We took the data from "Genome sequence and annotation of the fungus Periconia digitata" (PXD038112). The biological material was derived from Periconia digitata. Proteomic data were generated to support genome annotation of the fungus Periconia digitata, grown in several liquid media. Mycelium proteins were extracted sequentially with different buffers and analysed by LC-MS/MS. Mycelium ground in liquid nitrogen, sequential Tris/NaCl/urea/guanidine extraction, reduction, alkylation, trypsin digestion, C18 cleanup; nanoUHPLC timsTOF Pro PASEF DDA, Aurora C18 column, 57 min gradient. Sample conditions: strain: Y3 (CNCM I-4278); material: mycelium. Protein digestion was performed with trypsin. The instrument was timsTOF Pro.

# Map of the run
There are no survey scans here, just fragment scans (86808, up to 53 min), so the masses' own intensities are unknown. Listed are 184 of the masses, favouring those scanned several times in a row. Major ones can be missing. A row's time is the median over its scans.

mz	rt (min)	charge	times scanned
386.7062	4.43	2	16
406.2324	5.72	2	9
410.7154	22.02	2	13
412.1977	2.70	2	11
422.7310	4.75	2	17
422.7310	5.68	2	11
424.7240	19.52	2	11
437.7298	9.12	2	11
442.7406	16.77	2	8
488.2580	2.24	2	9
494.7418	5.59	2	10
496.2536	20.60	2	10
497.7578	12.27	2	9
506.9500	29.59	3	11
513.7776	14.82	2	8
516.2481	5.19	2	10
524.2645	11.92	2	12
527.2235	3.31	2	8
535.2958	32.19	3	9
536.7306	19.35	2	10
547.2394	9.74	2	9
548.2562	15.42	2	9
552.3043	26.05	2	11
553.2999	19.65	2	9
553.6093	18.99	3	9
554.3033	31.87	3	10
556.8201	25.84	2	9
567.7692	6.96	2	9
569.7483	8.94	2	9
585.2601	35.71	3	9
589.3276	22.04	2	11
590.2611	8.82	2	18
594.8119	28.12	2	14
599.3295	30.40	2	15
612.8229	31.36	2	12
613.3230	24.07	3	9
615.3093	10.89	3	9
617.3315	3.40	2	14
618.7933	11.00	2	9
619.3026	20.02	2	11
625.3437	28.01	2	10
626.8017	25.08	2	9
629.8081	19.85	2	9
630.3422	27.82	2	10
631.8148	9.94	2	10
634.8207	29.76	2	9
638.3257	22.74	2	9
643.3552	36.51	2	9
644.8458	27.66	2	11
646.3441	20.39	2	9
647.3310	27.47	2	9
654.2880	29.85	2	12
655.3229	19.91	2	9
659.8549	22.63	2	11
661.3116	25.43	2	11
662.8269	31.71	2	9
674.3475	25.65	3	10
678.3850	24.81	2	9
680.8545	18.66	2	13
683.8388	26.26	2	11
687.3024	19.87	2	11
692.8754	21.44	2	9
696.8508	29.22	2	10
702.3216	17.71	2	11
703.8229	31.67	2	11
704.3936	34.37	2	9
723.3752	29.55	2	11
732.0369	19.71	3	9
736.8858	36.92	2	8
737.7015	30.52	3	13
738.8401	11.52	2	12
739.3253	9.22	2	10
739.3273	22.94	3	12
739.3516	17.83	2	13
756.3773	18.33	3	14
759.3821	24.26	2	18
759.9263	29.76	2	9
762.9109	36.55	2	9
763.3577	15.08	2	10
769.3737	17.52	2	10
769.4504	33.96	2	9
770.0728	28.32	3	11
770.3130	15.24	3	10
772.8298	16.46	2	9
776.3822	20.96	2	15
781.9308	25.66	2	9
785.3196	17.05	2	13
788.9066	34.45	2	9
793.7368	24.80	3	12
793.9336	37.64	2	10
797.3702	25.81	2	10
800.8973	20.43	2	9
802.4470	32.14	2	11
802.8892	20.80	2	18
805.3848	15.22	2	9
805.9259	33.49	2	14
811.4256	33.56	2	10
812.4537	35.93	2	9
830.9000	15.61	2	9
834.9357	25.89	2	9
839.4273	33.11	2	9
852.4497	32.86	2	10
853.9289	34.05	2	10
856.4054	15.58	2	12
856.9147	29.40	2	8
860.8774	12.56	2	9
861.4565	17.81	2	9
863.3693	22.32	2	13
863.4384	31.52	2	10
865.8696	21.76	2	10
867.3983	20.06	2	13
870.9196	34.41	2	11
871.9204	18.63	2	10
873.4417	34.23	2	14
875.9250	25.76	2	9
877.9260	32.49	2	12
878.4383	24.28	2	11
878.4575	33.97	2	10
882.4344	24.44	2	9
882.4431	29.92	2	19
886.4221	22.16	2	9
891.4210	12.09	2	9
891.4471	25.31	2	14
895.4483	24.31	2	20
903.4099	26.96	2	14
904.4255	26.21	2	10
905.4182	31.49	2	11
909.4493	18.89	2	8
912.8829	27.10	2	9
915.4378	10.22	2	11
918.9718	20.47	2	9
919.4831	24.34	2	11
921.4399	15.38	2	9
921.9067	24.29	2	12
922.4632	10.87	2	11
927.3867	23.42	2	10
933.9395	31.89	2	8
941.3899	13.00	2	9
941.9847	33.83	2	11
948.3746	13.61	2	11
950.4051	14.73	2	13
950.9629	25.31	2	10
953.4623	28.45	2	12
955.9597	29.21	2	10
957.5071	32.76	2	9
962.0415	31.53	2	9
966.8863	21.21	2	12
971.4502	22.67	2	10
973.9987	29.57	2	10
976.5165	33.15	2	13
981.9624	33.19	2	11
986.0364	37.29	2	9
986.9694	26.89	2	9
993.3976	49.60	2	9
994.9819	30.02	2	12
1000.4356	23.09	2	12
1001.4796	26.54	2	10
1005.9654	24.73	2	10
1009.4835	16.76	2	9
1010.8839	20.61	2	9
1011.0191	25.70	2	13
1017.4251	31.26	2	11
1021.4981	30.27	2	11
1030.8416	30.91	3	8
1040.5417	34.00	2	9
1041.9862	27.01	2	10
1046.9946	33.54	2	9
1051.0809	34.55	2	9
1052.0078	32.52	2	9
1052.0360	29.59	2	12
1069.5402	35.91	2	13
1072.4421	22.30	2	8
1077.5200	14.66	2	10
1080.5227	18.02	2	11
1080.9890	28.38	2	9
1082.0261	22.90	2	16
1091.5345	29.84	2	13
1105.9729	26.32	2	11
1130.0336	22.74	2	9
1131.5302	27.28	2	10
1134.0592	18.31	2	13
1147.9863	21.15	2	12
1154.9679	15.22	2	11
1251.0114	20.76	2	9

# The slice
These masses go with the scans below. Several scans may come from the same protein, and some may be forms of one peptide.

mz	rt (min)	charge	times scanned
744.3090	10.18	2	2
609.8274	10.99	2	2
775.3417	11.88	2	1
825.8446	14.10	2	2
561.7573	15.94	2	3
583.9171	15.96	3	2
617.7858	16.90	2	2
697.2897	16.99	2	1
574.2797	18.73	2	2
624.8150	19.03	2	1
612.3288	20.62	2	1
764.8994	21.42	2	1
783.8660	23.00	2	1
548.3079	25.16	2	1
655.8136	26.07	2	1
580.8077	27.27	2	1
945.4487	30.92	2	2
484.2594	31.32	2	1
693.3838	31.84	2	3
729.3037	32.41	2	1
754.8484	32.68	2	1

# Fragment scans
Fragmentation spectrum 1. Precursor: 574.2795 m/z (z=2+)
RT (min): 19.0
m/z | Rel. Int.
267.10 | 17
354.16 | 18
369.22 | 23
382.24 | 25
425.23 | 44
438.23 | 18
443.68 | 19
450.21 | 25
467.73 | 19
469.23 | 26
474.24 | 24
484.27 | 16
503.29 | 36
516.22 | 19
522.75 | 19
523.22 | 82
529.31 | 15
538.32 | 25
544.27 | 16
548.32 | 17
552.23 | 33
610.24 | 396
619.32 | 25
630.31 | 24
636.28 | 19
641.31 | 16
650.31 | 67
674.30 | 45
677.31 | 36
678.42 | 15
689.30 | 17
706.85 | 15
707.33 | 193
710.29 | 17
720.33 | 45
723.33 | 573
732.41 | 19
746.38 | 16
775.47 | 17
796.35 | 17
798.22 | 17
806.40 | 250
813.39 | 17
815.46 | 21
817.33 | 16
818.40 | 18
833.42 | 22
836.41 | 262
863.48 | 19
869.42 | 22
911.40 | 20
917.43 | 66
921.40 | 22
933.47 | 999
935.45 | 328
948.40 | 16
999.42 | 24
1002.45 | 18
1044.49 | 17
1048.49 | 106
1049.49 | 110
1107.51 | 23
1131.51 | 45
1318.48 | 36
Hits:
* VDPLISDTC(cam)K | 99%
Source protein: 1,3-beta-glucanosyltransferase (PDIGIT_LOCUS12004, A0A9W4XPG9)
Explained peaks: 933.47 (y8) | 723.33 (y6) | 610.24 (y5) | 836.41 (y7) | 1049.49 (y9 isotope) | 1048.49 (y9) | 523.22 (y4) | 425.23 (b4) | 538.32 (b5) | 818.40 (y7-H2O)

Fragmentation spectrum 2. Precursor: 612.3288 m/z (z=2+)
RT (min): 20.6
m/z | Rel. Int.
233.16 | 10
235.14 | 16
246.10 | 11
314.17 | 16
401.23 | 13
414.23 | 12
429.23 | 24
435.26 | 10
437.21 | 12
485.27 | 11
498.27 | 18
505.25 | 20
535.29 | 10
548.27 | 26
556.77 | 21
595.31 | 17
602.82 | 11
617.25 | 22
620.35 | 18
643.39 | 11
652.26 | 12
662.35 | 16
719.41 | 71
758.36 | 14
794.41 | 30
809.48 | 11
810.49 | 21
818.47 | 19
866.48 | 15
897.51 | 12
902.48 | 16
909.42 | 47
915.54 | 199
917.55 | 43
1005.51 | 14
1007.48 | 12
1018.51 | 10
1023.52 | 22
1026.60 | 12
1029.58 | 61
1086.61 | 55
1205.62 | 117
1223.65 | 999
Hits:
* HGNPVVGGALFR | 99%
Source protein: MIF4G domain-containing protein (PDIGIT_LOCUS13472, A0A9W4XYS2)
Explained peaks: 915.54 (y9) | 719.41 (y7) | 1029.58 (y10) | 1086.61 (y11) | 505.25 (b5) | 620.35 (y6) | 902.48 (b10) | 401.23 (y8-NH3(2+)) | 535.29 (y11-NH3(2+)) | 435.26 (y3)

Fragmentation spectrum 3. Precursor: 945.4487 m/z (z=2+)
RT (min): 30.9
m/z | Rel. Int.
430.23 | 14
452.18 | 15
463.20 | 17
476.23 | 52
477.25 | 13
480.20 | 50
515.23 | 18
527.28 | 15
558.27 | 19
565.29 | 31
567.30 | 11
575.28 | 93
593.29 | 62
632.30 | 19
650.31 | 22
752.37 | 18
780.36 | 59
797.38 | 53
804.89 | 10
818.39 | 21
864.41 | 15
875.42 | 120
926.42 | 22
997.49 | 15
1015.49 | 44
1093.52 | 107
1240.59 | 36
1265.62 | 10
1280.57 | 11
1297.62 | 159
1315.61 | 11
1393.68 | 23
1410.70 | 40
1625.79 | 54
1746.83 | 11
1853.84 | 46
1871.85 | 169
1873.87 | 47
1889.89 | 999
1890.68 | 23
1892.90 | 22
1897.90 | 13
Hits:
* YTNTLGFFAGNEVSNQK | 99%
Source protein: 1,3-beta-glucanosyltransferase (PDIGIT_LOCUS12004, A0A9W4XPG9)
Explained peaks: 1889.89 (precursor) | 1297.62 (y12) | 875.42 (y8) | 1093.52 (y10) | 575.28 (b5-H2O) | 593.29 (b5) | 780.36 (b7-NH3) | 1625.79 (y15) | 797.38 (b7) | 480.20 (b4) | 1015.49 (b9) | 1410.70 (y13) | 1240.59 (y11) | 1393.68 (y13-NH3) | 926.42 (b8-H2O) | 650.31 (b6) | 818.39 (y7) | 632.30 (b6-H2O) | 997.49 (b9-H2O) | 430.23 (int. TNTL) | 1280.57 (y12-NH3) | 1315.61 (b12) | 804.89 (y15-NH3(2+))

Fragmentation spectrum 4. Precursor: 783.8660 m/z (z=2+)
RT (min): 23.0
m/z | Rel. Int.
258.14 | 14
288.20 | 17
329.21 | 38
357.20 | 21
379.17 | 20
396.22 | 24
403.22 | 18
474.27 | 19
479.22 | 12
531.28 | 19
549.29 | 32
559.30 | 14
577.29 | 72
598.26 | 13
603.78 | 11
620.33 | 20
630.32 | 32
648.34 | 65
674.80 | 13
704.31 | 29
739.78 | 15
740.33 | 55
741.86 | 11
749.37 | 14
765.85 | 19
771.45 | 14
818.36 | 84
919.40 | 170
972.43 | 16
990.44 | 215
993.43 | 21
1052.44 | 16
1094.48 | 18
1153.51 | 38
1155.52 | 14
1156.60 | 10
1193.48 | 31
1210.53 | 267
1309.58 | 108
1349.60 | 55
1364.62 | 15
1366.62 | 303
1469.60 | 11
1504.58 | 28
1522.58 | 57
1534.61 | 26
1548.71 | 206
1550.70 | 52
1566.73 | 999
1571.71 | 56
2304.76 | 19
Hits:
* SIGVGYATNDDADIR | 99%
Source protein: 1,3-beta-glucanosyltransferase (PDIGIT_LOCUS12004, A0A9W4XPG9)
Explained peaks: 1566.73 (precursor) | 1366.62 (y13) | 1210.53 (y11) | 990.44 (y9) | 919.40 (y8) | 1309.58 (y12) | 818.36 (y7) | 577.29 (b6) | 648.34 (b7) | 1349.60 (y13-NH3) | 1153.51 (y10) | 329.21 (a4) | 630.32 (b7-H2O) | 1193.48 (y11-NH3) | 704.31 (y6) | 396.22 (b5-H2O) | 357.20 (b4) | 474.27 (y4) | 403.22 (y3) | 288.20 (y2) | 972.43 (y9-H2O) | 559.30 (b6-H2O) | 749.37 (b8) | 674.80 (y13-H2O(2+))

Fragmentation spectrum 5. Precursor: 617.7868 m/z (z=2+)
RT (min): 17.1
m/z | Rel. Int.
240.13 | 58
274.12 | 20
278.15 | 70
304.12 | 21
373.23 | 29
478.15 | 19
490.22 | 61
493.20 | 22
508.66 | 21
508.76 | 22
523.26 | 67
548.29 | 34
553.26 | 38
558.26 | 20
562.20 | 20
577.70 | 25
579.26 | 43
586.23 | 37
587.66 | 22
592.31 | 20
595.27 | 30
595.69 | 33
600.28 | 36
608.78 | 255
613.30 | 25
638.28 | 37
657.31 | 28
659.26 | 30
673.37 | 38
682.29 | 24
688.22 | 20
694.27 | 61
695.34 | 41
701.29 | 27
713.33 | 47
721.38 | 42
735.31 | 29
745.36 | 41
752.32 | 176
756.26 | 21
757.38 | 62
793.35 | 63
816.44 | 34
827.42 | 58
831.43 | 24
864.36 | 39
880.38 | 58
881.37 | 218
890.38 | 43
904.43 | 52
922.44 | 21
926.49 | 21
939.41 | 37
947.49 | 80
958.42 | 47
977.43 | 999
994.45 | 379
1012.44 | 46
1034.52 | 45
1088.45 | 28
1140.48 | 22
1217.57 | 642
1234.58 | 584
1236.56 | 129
Hits:
* EKPSVDWDMK | 99%
Source protein: MIF4G domain-containing protein (PDIGIT_LOCUS13472, A0A9W4XYS2)
Explained peaks: 977.43 (y8) | 608.78 (precursor-H2O(2+)) | 278.15 (y2) | 793.35 (y6) | 694.27 (y5) | 880.38 (y7) | 240.13 (b2-H2O) | 579.26 (y4) | 553.26 (y9(2+)) | 939.41 (b8-H2O) | 1088.45 (b9)

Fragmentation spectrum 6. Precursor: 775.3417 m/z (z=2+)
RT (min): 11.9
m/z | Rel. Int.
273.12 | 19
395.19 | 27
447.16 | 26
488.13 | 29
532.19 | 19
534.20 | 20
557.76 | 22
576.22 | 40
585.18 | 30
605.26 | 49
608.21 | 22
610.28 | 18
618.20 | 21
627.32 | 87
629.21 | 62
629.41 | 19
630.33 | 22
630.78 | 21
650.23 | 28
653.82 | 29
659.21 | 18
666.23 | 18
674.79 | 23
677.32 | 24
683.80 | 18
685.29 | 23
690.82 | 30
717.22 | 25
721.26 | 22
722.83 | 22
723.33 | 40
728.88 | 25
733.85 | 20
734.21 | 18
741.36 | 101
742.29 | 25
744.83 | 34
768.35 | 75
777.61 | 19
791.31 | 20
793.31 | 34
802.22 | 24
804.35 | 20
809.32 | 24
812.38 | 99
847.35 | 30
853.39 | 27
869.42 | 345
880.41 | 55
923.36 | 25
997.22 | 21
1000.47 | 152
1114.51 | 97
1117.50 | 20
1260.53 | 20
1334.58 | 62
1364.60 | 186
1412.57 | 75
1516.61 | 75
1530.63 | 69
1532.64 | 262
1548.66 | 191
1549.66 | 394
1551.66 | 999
Hits:
* NASYNMGANGPNSPR | 99%
Source protein: MIF4G domain-containing protein (PDIGIT_LOCUS13472, A0A9W4XYS2)
Explained peaks: 869.42 (y9) | 1364.60 (y13) | 1000.47 (y10) | 741.36 (y7) | 1114.51 (y11) | 627.32 (y6) | 923.36 (b9) | 809.32 (b8) | 557.76 (y11(2+)) | 721.26 (b7-NH3) | 630.78 (y12-NH3(2+)) | 1260.53 (b13-H2O) | 791.31 (b8-H2O) | 273.12 (b3) | 610.28 (y6-NH3)

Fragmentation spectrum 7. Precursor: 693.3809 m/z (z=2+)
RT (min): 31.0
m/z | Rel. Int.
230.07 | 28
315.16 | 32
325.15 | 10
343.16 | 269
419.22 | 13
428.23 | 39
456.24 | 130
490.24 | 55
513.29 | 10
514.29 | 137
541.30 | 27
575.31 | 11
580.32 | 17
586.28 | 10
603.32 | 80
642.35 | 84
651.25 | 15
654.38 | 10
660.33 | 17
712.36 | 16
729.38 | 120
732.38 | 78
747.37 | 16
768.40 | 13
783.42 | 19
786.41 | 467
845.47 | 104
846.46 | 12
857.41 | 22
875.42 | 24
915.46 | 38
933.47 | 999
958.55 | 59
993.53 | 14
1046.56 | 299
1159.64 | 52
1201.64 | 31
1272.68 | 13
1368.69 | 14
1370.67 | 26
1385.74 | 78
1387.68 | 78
Hits:
* IADQILEIAGQSK | 90%
Source protein: MIF4G domain-containing protein (PDIGIT_LOCUS13472, A0A9W4XYS2)
Explained peaks: 845.47 (y8) | 732.38 (y7) | 958.55 (y9) | 1201.64 (y11) | 541.30 (b5) | 783.42 (b7) | 419.22 (y4) | 1272.68 (y12) | 654.38 (b6)

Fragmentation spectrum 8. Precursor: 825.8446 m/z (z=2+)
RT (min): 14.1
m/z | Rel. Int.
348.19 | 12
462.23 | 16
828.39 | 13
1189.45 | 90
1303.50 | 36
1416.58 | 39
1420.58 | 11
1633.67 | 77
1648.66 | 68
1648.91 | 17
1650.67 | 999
Hits:
* YAINPDESHDAC(cam)MK | 60%
Source protein: 1,3-beta-glucanosyltransferase (PDIGIT_LOCUS12004, A0A9W4XPG9), if the peptide is right
Explained peaks: 1650.67 (precursor) | 1189.45 (y10) | 1416.58 (y12) | 1303.50 (y11) | 462.23 (b4) | 348.19 (b3)

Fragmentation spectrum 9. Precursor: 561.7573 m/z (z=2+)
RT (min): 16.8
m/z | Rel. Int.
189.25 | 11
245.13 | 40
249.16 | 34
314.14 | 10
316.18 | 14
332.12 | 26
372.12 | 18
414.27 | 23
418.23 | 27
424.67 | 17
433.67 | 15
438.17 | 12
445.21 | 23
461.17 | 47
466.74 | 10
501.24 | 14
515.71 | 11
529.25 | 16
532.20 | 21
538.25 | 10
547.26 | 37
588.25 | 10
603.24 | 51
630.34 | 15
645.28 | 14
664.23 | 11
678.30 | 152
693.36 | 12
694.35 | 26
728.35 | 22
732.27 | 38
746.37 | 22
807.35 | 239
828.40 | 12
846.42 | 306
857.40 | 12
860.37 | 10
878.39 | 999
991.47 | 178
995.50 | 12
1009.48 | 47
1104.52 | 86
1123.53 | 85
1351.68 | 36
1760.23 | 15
Hits:
* MIAEMEAAEK | 99%
Source protein: MIF4G domain-containing protein (PDIGIT_LOCUS13472, A0A9W4XYS2)
Explained peaks: 878.39 (y8) | 807.35 (y7) | 991.47 (y9) | 678.30 (y6) | 461.17 (int. AEME) | 245.13 (b2) | 547.26 (y5) | 418.23 (y4) | 332.12 (int. AEM) | 445.21 (b4) | 529.25 (y5-H2O) | 860.37 (y8-H2O)

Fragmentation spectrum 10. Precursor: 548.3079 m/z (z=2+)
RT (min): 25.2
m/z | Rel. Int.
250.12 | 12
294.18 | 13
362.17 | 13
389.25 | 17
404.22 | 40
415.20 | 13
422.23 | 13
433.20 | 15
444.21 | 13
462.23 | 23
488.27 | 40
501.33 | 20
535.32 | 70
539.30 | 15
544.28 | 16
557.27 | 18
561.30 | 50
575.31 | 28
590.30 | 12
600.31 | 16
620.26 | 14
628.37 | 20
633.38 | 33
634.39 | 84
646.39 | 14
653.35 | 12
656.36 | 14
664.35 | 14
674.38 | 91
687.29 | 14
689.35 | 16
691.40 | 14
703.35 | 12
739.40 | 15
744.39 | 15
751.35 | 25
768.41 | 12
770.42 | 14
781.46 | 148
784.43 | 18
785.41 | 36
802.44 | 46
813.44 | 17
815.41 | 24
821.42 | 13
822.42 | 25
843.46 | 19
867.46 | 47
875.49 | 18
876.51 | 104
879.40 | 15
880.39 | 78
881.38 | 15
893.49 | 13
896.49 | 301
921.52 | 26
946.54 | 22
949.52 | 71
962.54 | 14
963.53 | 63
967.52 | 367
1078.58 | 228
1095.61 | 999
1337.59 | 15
Hits:
* KADFVLQFK | 99%
Source protein: MIF4G domain-containing protein (PDIGIT_LOCUS13472, A0A9W4XYS2)
Explained peaks: 967.52 (y8) | 896.49 (y7) | 781.46 (y6) | 674.38 (b6) | 634.39 (y5) | 949.52 (b8) | 535.32 (y4) | 561.30 (b5) | 802.44 (b7) | 785.41 (b7-NH3) | 462.23 (b4) | 784.43 (b7-H2O) | 544.28 (b5-NH3) | 539.30 (precursor-H2O(2+)) | 646.39 (a6) | 294.18 (y2)

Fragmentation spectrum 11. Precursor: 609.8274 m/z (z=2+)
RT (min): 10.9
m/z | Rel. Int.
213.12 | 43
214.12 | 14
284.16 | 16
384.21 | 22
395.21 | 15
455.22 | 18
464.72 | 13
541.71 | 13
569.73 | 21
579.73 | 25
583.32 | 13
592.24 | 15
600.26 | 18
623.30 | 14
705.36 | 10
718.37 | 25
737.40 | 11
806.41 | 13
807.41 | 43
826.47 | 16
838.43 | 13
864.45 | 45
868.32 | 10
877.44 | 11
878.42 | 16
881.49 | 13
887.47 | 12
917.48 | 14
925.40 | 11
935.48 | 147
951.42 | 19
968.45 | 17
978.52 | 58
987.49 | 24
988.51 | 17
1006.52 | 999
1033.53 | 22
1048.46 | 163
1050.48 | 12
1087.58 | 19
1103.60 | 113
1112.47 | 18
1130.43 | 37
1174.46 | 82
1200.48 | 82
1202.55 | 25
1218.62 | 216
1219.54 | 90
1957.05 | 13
Hits:
* KPASPAPSAGAAPP | 80%
Source protein: MIF4G domain-containing protein (PDIGIT_LOCUS13472, A0A9W4XYS2), if the peptide is right
Explained peaks: 1006.52 (b12) | 935.48 (b11) | 978.52 (a12) | 864.45 (b10) | 455.22 (int. PSAGAA) | 988.51 (b12-H2O) | 284.16 (y3) | 395.21 (b9-H2O(2+)) | 917.48 (b11-H2O)

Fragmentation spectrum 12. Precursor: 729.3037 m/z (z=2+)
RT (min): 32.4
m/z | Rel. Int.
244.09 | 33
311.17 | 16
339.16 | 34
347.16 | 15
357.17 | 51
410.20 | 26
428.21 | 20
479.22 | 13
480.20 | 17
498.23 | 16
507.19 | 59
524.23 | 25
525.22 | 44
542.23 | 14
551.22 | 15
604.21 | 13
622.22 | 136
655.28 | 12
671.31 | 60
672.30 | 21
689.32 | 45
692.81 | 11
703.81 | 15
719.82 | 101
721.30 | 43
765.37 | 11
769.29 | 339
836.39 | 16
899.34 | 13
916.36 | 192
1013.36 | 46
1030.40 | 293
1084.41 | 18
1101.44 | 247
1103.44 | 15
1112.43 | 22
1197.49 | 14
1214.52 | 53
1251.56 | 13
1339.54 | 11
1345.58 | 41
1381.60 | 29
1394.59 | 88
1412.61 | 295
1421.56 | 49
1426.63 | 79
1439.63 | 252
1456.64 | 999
Hits:
* ENLANFFDC(cam)GDR | 99%
Source protein: 1,3-beta-glucanosyltransferase (PDIGIT_LOCUS12004, A0A9W4XPG9)
Explained peaks: 769.29 (y6) | 1030.40 (y8) | 1101.44 (y9) | 916.36 (y7) | 622.22 (y5) | 671.31 (b6-H2O) | 507.19 (y4) | 1214.52 (y10) | 357.17 (b3) | 1013.36 (y8-NH3) | 689.32 (b6) | 525.22 (b5-NH3) | 339.16 (b3-H2O) | 244.09 (b2) | 410.20 (b4-H2O) | 524.23 (b5-H2O) | 672.30 (b6-NH3) | 428.21 (b4) | 1084.41 (y9-NH3) | 836.39 (b7) | 551.22 (y9(2+)) | 347.16 (y3) | 1197.49 (y10-NH3) | 604.21 (y5-H2O) | 899.34 (y7-NH3)

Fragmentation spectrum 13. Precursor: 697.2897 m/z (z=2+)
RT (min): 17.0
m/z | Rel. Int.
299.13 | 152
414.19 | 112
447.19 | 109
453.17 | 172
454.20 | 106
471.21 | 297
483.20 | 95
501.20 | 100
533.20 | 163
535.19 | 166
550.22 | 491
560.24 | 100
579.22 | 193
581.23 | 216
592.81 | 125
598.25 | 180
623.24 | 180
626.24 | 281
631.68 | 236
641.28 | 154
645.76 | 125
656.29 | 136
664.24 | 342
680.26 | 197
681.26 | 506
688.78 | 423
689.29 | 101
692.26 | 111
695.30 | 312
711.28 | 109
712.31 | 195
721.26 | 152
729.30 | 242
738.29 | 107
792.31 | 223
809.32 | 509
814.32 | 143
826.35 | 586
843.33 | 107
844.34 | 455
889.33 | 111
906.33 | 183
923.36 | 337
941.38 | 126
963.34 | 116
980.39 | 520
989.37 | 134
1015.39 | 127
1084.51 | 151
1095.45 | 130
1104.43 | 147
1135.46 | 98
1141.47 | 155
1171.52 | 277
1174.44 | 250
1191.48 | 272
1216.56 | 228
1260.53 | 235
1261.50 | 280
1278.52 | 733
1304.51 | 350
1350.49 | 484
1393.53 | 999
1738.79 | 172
Relative to scan 6, this peptide measures about 156.10 Da lighter. The peaks in common include that scan's b8 and b9. Moved by the same mass: scan 6's y6 to 471.21 (y5 here).
Hits:
* NASYNMGANGPNSP | 99%
Source protein: MIF4G domain-containing protein (PDIGIT_LOCUS13472, A0A9W4XYS2)
Explained peaks: 1278.52 (b13) | 826.35 (y9-H2O) | 980.39 (b10) | 809.32 (b8) | 681.26 (b6) | 550.22 (b5) | 844.34 (y9) | 688.78 (precursor-NH3(2+)) | 664.24 (b6-NH3) | 923.36 (b9) | 695.30 (y8-H2O) | 471.21 (y5) | 1261.50 (b13-NH3) | 1191.48 (b12) | 1174.44 (b12-NH3) | 1260.53 (b13-H2O) | 792.31 (b8-NH3) | 906.33 (b9-NH3) | 533.20 (b5-NH3) | 721.26 (b7-NH3) | 299.13 (y3-H2O) | 1104.43 (y11-NH3) | 656.29 (y7) | 941.38 (y10-NH3) | 963.34 (b10-NH3) | 414.19 (y4) | 738.29 (b7) | 454.20 (y5-NH3)

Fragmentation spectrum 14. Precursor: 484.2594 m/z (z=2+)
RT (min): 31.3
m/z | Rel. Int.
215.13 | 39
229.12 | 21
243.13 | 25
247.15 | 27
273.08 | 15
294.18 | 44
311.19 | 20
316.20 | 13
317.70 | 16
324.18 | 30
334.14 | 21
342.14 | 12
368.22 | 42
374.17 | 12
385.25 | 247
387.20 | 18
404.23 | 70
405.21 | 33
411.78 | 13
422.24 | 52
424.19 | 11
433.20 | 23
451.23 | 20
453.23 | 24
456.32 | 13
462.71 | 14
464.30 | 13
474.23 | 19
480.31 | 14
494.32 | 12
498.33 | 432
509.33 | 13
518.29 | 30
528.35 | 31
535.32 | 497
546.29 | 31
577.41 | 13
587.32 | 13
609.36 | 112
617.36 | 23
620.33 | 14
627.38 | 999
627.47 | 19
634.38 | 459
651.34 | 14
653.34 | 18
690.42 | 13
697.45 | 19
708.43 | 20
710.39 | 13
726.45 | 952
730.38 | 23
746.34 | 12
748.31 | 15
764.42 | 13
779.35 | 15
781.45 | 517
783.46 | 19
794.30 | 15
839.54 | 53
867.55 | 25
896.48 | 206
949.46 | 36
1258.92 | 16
Compared with scan 10, this peptide measures about 128.10 Da lighter. Shared peaks include scan 10's y2, y4, y5, y6 and y7. Shifted by that mass: scan 10's b4 to 334.14 (b3 here), b5 to 433.20 (b4 here), b6 to 546.29 (b5 here).
Hits:
* ADFVLQFK | 99%
Source protein: MIF4G domain-containing protein (PDIGIT_LOCUS13472, A0A9W4XYS2)
Explained peaks: 781.45 (y6) | 535.32 (y4) | 634.38 (y5) | 896.48 (y7) | 404.23 (y3-H2O) | 422.24 (y3) | 294.18 (y2) | 405.21 (y3-NH3) | 546.29 (b5) | 518.29 (y4-NH3) | 617.36 (y5-NH3) | 433.20 (b4) | 334.14 (b3) | 317.70 (y5(2+)) | 764.42 (y6-NH3)
Likely interfering peptide: ELVELPLR (2+, m/z 484.79): 385.25 (y3) | 498.33 (y4) | 627.38 (y5) | 726.45 (y6)

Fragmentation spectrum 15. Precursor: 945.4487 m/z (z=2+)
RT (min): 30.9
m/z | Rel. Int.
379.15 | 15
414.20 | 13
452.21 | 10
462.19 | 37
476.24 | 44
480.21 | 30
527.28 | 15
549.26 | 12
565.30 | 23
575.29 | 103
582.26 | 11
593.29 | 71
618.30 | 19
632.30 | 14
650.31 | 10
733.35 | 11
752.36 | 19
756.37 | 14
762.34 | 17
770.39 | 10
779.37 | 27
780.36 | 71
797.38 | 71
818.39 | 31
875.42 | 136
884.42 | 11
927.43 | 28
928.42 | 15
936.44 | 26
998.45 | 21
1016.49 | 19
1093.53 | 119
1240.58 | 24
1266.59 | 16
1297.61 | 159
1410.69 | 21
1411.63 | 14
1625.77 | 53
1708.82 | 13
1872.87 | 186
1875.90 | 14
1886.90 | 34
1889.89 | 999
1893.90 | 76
Same precursor as scan 3 and at about the same time. The peaks in common include that scan's b7, y7, y8, y10, y11, y12, y13 and y15.
Hits:
* YTNTLGFFAGNEVSNQK | 99%
Source protein: 1,3-beta-glucanosyltransferase (PDIGIT_LOCUS12004, A0A9W4XPG9)
Explained peaks: 1889.89 (precursor) | 1297.61 (y12) | 875.42 (y8) | 1093.53 (y10) | 575.29 (b5-H2O) | 780.36 (b7-NH3) | 797.38 (b7) | 593.29 (b5) | 1625.77 (y15) | 476.24 (y4) | 462.19 (b4-H2O) | 818.39 (y7) | 480.21 (b4) | 927.43 (b8-NH3) | 779.37 (b7-H2O) | 936.44 (precursor-H2O(2+)) | 1240.58 (y11) | 1410.69 (y13) | 998.45 (b9-NH3) | 379.15 (b3) | 756.37 (y14(2+)) | 632.30 (b6-H2O) | 1708.82 (y16-H2O) | 650.31 (b6)

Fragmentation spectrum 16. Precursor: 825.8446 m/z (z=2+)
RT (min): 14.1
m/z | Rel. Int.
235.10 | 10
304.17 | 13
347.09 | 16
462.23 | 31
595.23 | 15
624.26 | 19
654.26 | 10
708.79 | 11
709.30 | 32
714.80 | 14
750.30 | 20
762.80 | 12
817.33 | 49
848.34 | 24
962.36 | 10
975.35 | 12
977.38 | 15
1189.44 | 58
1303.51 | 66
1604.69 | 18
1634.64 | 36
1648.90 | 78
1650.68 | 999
Hits:
* YAINPDESHDAC(cam)MK | 90%
Source protein: 1,3-beta-glucanosyltransferase (PDIGIT_LOCUS12004, A0A9W4XPG9)
Explained peaks: 1650.68 (precursor) | 1303.51 (y11) | 1189.44 (y10) | 817.33 (precursor-NH3(2+)) | 462.23 (b4) | 848.34 (y7) | 624.26 (y5) | 595.23 (y10(2+)) | 977.38 (y8) | 708.79 (y12(2+)) | 235.10 (b2)

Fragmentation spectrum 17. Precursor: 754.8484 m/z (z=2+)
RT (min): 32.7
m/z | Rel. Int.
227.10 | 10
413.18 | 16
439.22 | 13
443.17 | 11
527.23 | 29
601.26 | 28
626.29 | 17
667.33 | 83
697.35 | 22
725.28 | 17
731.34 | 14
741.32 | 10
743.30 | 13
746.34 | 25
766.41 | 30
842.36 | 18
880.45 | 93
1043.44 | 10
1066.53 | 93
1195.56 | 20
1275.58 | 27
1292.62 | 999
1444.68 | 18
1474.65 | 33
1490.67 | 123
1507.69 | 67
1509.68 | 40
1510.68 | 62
Hits:
* DTPEWNVDLYTR | 99%
Source protein: 1,3-beta-glucanosyltransferase (PDIGIT_LOCUS12004, A0A9W4XPG9)
Explained peaks: 1292.62 (y10) | 1066.53 (y8) | 880.45 (y7) | 667.33 (y5) | 766.41 (y6) | 1275.58 (y10-NH3) | 746.34 (precursor-NH3(2+)) | 1195.56 (y9) | 842.36 (b7) | 725.28 (b6-H2O) | 626.29 (int. PEWNV) | 413.18 (int. PEW) | 439.22 (y3) | 743.30 (b6) | 443.17 (b4) | 227.10 (int. PE)

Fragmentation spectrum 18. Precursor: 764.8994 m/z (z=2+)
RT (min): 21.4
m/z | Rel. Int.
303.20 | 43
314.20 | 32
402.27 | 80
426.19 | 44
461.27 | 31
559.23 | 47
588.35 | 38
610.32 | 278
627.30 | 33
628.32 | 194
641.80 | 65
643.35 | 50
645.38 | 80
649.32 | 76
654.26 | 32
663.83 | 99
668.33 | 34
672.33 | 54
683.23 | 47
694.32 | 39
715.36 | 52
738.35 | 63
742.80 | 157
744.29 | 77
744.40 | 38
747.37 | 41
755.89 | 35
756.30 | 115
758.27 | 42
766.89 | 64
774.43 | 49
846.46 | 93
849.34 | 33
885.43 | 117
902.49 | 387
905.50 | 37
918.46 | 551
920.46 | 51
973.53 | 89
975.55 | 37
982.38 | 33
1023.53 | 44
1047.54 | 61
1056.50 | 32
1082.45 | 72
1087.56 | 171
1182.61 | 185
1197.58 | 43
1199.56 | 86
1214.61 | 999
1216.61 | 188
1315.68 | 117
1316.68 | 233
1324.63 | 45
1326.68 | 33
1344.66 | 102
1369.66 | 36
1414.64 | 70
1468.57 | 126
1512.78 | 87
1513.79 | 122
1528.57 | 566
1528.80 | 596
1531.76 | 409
Hits:
* AIEPAQPTAGMNSLK isolated at M+1 | 35%
Source protein: MIF4G domain-containing protein (PDIGIT_LOCUS13472, A0A9W4XYS2), if the peptide is right
Explained peaks: 1214.61 (y12) | 918.46 (y9) | 610.32 (b6) | 663.83 (y13-NH3(2+)) | 649.32 (y6) | 672.33 (y13(2+)) | 1197.58 (y12-NH3) | 755.89 (precursor-NH3(2+)) | 461.27 (y4)

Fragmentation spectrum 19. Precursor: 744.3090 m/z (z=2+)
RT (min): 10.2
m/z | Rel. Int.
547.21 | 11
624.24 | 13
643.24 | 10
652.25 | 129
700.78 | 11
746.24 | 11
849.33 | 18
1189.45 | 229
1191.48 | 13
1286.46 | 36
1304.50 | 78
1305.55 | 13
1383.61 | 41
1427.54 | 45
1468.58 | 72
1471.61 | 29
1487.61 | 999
Hits:
* AINPDESHDAC(cam)MK | 80%
Source protein: 1,3-beta-glucanosyltransferase (PDIGIT_LOCUS12004, A0A9W4XPG9), if the peptide is right
Explained peaks: 1189.45 (y10) | 652.25 (y11(2+)) | 1286.46 (y11-NH3) | 624.24 (y5) | 643.24 (y11-H2O(2+))

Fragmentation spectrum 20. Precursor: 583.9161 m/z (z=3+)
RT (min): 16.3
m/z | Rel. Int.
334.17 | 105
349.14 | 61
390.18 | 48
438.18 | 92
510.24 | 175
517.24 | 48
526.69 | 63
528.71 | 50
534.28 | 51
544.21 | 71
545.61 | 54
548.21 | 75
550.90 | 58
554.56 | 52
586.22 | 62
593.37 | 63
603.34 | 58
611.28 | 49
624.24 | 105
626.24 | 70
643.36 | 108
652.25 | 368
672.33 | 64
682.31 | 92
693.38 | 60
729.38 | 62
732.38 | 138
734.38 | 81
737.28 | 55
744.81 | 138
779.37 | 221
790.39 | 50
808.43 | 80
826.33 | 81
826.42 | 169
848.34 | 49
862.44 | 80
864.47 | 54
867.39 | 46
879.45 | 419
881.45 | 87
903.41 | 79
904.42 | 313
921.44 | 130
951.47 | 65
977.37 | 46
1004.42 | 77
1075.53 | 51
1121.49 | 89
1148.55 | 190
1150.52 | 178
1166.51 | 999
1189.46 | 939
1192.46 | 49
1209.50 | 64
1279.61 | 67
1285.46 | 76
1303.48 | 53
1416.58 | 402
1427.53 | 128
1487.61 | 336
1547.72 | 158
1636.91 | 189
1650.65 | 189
Against scan 16, this peptide measures about 99.05 Da heavier. Shared peaks include scan 16's y7, y8, y10 and y11.
Hits:
* VYAINPDESHDAC(cam)MK | 99%
Source protein: 1,3-beta-glucanosyltransferase (PDIGIT_LOCUS12004, A0A9W4XPG9)
Explained peaks: 1189.46 (y10) | 1416.58 (y12) | 652.25 (y11(2+)) | 1487.61 (y13) | 1650.65 (y14) | 334.17 (b3) | 624.24 (y5) | 438.18 (y3) | 1285.46 (y11-H2O) | 586.22 (y10-H2O(2+)) | 550.90 (y14(3+)) | 1303.48 (y11) | 848.34 (y7) | 977.37 (y8)

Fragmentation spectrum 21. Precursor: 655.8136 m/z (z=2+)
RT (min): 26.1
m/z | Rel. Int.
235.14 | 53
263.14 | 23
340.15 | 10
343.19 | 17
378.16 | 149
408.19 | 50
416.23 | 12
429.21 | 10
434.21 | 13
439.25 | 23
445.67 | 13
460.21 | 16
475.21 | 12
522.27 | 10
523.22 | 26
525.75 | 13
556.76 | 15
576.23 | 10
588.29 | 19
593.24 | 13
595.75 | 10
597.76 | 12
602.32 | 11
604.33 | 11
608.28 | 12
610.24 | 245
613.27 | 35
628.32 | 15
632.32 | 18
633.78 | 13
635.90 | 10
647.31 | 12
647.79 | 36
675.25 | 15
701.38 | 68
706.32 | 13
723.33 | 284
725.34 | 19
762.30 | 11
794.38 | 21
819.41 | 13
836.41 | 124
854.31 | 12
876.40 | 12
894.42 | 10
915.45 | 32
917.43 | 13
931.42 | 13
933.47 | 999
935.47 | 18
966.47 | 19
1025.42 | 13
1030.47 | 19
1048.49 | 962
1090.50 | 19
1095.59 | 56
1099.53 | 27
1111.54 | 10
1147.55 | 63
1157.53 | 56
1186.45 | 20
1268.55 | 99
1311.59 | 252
Compared with scan 1, this peptide measures about 163.07 Da heavier. The peaks in common include scan 1's y4, y5, y6, y7, y8 and y9. Shifted by that mass: scan 1's b4 to 588.29 (b5 here), b5 to 701.38 (b6 here).
Hits:
* YVDPLISDTC(cam)K | 99%
Source protein: 1,3-beta-glucanosyltransferase (PDIGIT_LOCUS12004, A0A9W4XPG9)
Explained peaks: 933.47 (y8) | 1048.49 (y9) | 723.33 (y6) | 610.24 (y5) | 378.16 (b3) | 836.41 (y7) | 701.38 (b6) | 1147.55 (y10) | 235.14 (a2) | 408.19 (y3) | 915.45 (y8-H2O) | 523.22 (y4) | 263.14 (b2) | 1030.47 (y9-H2O) | 588.29 (b5) | 819.41 (y7-NH3) | 706.32 (y6-NH3) | 647.31 (precursor-NH3(2+)) | 475.21 (b4)

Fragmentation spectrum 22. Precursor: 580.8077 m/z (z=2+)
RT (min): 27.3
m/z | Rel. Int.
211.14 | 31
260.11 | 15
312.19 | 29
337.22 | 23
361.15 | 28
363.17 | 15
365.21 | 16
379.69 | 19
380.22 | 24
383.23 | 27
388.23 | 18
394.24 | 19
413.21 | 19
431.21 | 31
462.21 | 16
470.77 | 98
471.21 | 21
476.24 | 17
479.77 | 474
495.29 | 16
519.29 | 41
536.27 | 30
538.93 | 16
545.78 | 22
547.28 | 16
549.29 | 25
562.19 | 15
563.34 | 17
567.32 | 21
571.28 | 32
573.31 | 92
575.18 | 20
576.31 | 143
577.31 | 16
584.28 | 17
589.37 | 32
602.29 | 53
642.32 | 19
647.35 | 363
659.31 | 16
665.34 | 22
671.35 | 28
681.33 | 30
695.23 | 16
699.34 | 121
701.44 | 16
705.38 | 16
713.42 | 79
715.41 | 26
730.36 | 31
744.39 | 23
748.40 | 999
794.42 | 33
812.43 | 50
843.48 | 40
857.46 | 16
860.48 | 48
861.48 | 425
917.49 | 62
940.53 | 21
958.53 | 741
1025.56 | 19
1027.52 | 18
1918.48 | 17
Hits:
* AMPLTAGMQIK | 99%
Source protein: MIF4G domain-containing protein (PDIGIT_LOCUS13472, A0A9W4XYS2)
Explained peaks: 748.40 (y7) | 958.53 (y9) | 479.77 (y9(2+)) | 861.48 (y8) | 647.35 (y6) | 576.31 (y5) | 470.77 (y9-H2O(2+)) | 519.29 (y4) | 843.48 (y8-H2O) | 211.14 (int. PL) | 536.27 (y10-H2O(2+)) | 312.19 (int. PLT) | 361.15 (int. TAGM) | 383.23 (int. PLTA) | 940.53 (y9-H2O) | 413.21 (b4) | 642.32 (b7)

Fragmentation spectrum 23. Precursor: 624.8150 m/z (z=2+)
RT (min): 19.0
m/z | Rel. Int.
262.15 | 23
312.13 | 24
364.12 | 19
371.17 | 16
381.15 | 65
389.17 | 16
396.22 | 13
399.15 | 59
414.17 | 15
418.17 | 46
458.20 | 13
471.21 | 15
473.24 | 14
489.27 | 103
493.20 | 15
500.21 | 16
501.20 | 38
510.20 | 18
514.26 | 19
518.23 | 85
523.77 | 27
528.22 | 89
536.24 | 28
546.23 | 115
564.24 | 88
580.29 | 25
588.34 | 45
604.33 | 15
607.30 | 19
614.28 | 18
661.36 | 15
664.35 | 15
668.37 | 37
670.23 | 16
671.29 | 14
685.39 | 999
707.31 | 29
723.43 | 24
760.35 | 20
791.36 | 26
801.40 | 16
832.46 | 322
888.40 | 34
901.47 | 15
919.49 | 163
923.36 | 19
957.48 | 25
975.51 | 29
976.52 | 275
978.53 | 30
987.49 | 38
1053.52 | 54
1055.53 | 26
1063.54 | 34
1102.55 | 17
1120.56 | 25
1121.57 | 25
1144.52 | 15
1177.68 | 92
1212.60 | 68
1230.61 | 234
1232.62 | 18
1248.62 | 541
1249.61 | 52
Hits:
* AGGSGSFPVQVSR | 99%
Source protein: MIF4G domain-containing protein (PDIGIT_LOCUS13472, A0A9W4XYS2)
Explained peaks: 685.39 (y6) | 1248.62 (precursor) | 832.46 (y7) | 976.52 (y9) | 919.49 (y8) | 546.23 (b7-H2O) | 489.27 (y4) | 564.24 (b7) | 399.15 (b6-H2O) | 588.34 (y5) | 987.49 (b11) | 668.37 (y6-NH3) | 888.40 (b10) | 1063.54 (y10) | 536.24 (a7) | 1120.56 (y11) | 580.29 (y12-H2O(2+)) | 312.13 (b5-H2O) | 262.15 (y2) | 760.35 (b9) | 1102.55 (y11-H2O) | 901.47 (y8-H2O)

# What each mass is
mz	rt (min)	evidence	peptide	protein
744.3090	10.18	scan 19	AINPDESHDAC(cam)MK (uncertain)	1,3-beta-glucanosyltransferase (A0A9W4XPG9), if the peptide is right
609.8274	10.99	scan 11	KPASPAPSAGAAPP (uncertain)	MIF4G domain-containing protein (A0A9W4XYS2), if the peptide is right
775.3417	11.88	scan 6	NASYNMGANGPNSPR	MIF4G domain-containing protein (A0A9W4XYS2)
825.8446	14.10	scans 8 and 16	YAINPDESHDAC(cam)MK	1,3-beta-glucanosyltransferase (A0A9W4XPG9)
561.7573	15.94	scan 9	MIAEMEAAEK	MIF4G domain-containing protein (A0A9W4XYS2)
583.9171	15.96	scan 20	VYAINPDESHDAC(cam)MK	1,3-beta-glucanosyltransferase (A0A9W4XPG9)
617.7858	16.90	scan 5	EKPSVDWDMK	MIF4G domain-containing protein (A0A9W4XYS2)
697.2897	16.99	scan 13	NASYNMGANGPNSP	MIF4G domain-containing protein (A0A9W4XYS2)
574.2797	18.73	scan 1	VDPLISDTC(cam)K	1,3-beta-glucanosyltransferase (A0A9W4XPG9)
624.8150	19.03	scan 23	AGGSGSFPVQVSR	MIF4G domain-containing protein (A0A9W4XYS2)
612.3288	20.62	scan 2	HGNPVVGGALFR	MIF4G domain-containing protein (A0A9W4XYS2)
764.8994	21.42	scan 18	AIEPAQPTAGMNSLK isolated at M+1 (only a guess)	MIF4G domain-containing protein (A0A9W4XYS2), if the peptide is right
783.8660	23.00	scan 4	SIGVGYATNDDADIR	1,3-beta-glucanosyltransferase (A0A9W4XPG9)
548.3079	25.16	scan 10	KADFVLQFK	MIF4G domain-containing protein (A0A9W4XYS2)
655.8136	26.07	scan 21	YVDPLISDTC(cam)K	1,3-beta-glucanosyltransferase (A0A9W4XPG9)
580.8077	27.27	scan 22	AMPLTAGMQIK	MIF4G domain-containing protein (A0A9W4XYS2)
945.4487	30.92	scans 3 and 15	YTNTLGFFAGNEVSNQK	1,3-beta-glucanosyltransferase (A0A9W4XPG9)
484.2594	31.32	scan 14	ADFVLQFK	MIF4G domain-containing protein (A0A9W4XYS2)
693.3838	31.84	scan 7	IADQILEIAGQSK	MIF4G domain-containing protein (A0A9W4XYS2)
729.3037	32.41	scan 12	ENLANFFDC(cam)GDR	1,3-beta-glucanosyltransferase (A0A9W4XPG9)
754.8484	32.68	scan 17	DTPEWNVDLYTR	1,3-beta-glucanosyltransferase (A0A9W4XPG9)

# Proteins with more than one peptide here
- Scans 1, 3, 4, 12, 15, 16, 17, 20 and 21: 8 peptides of 1,3-beta-glucanosyltransferase (PDIGIT_LOCUS12004, A0A9W4XPG9). These scans cover residues 64-74, 90-104, 127-138, 149-165 and 192-218 of its 536 residues. Scans 8 and 19 may belong here too.
- Scans 2, 5, 6, 7, 9, 10, 13, 14, 22 and 23: 10 peptides of MIF4G domain-containing protein (PDIGIT_LOCUS13472, A0A9W4XYS2). These scans cover residues 523-531, 604-613, 789-798, 882-909, 933-943, 995-1007 and 1060-1071 of its 1405 residues. Scans 11 and 18 may belong here too.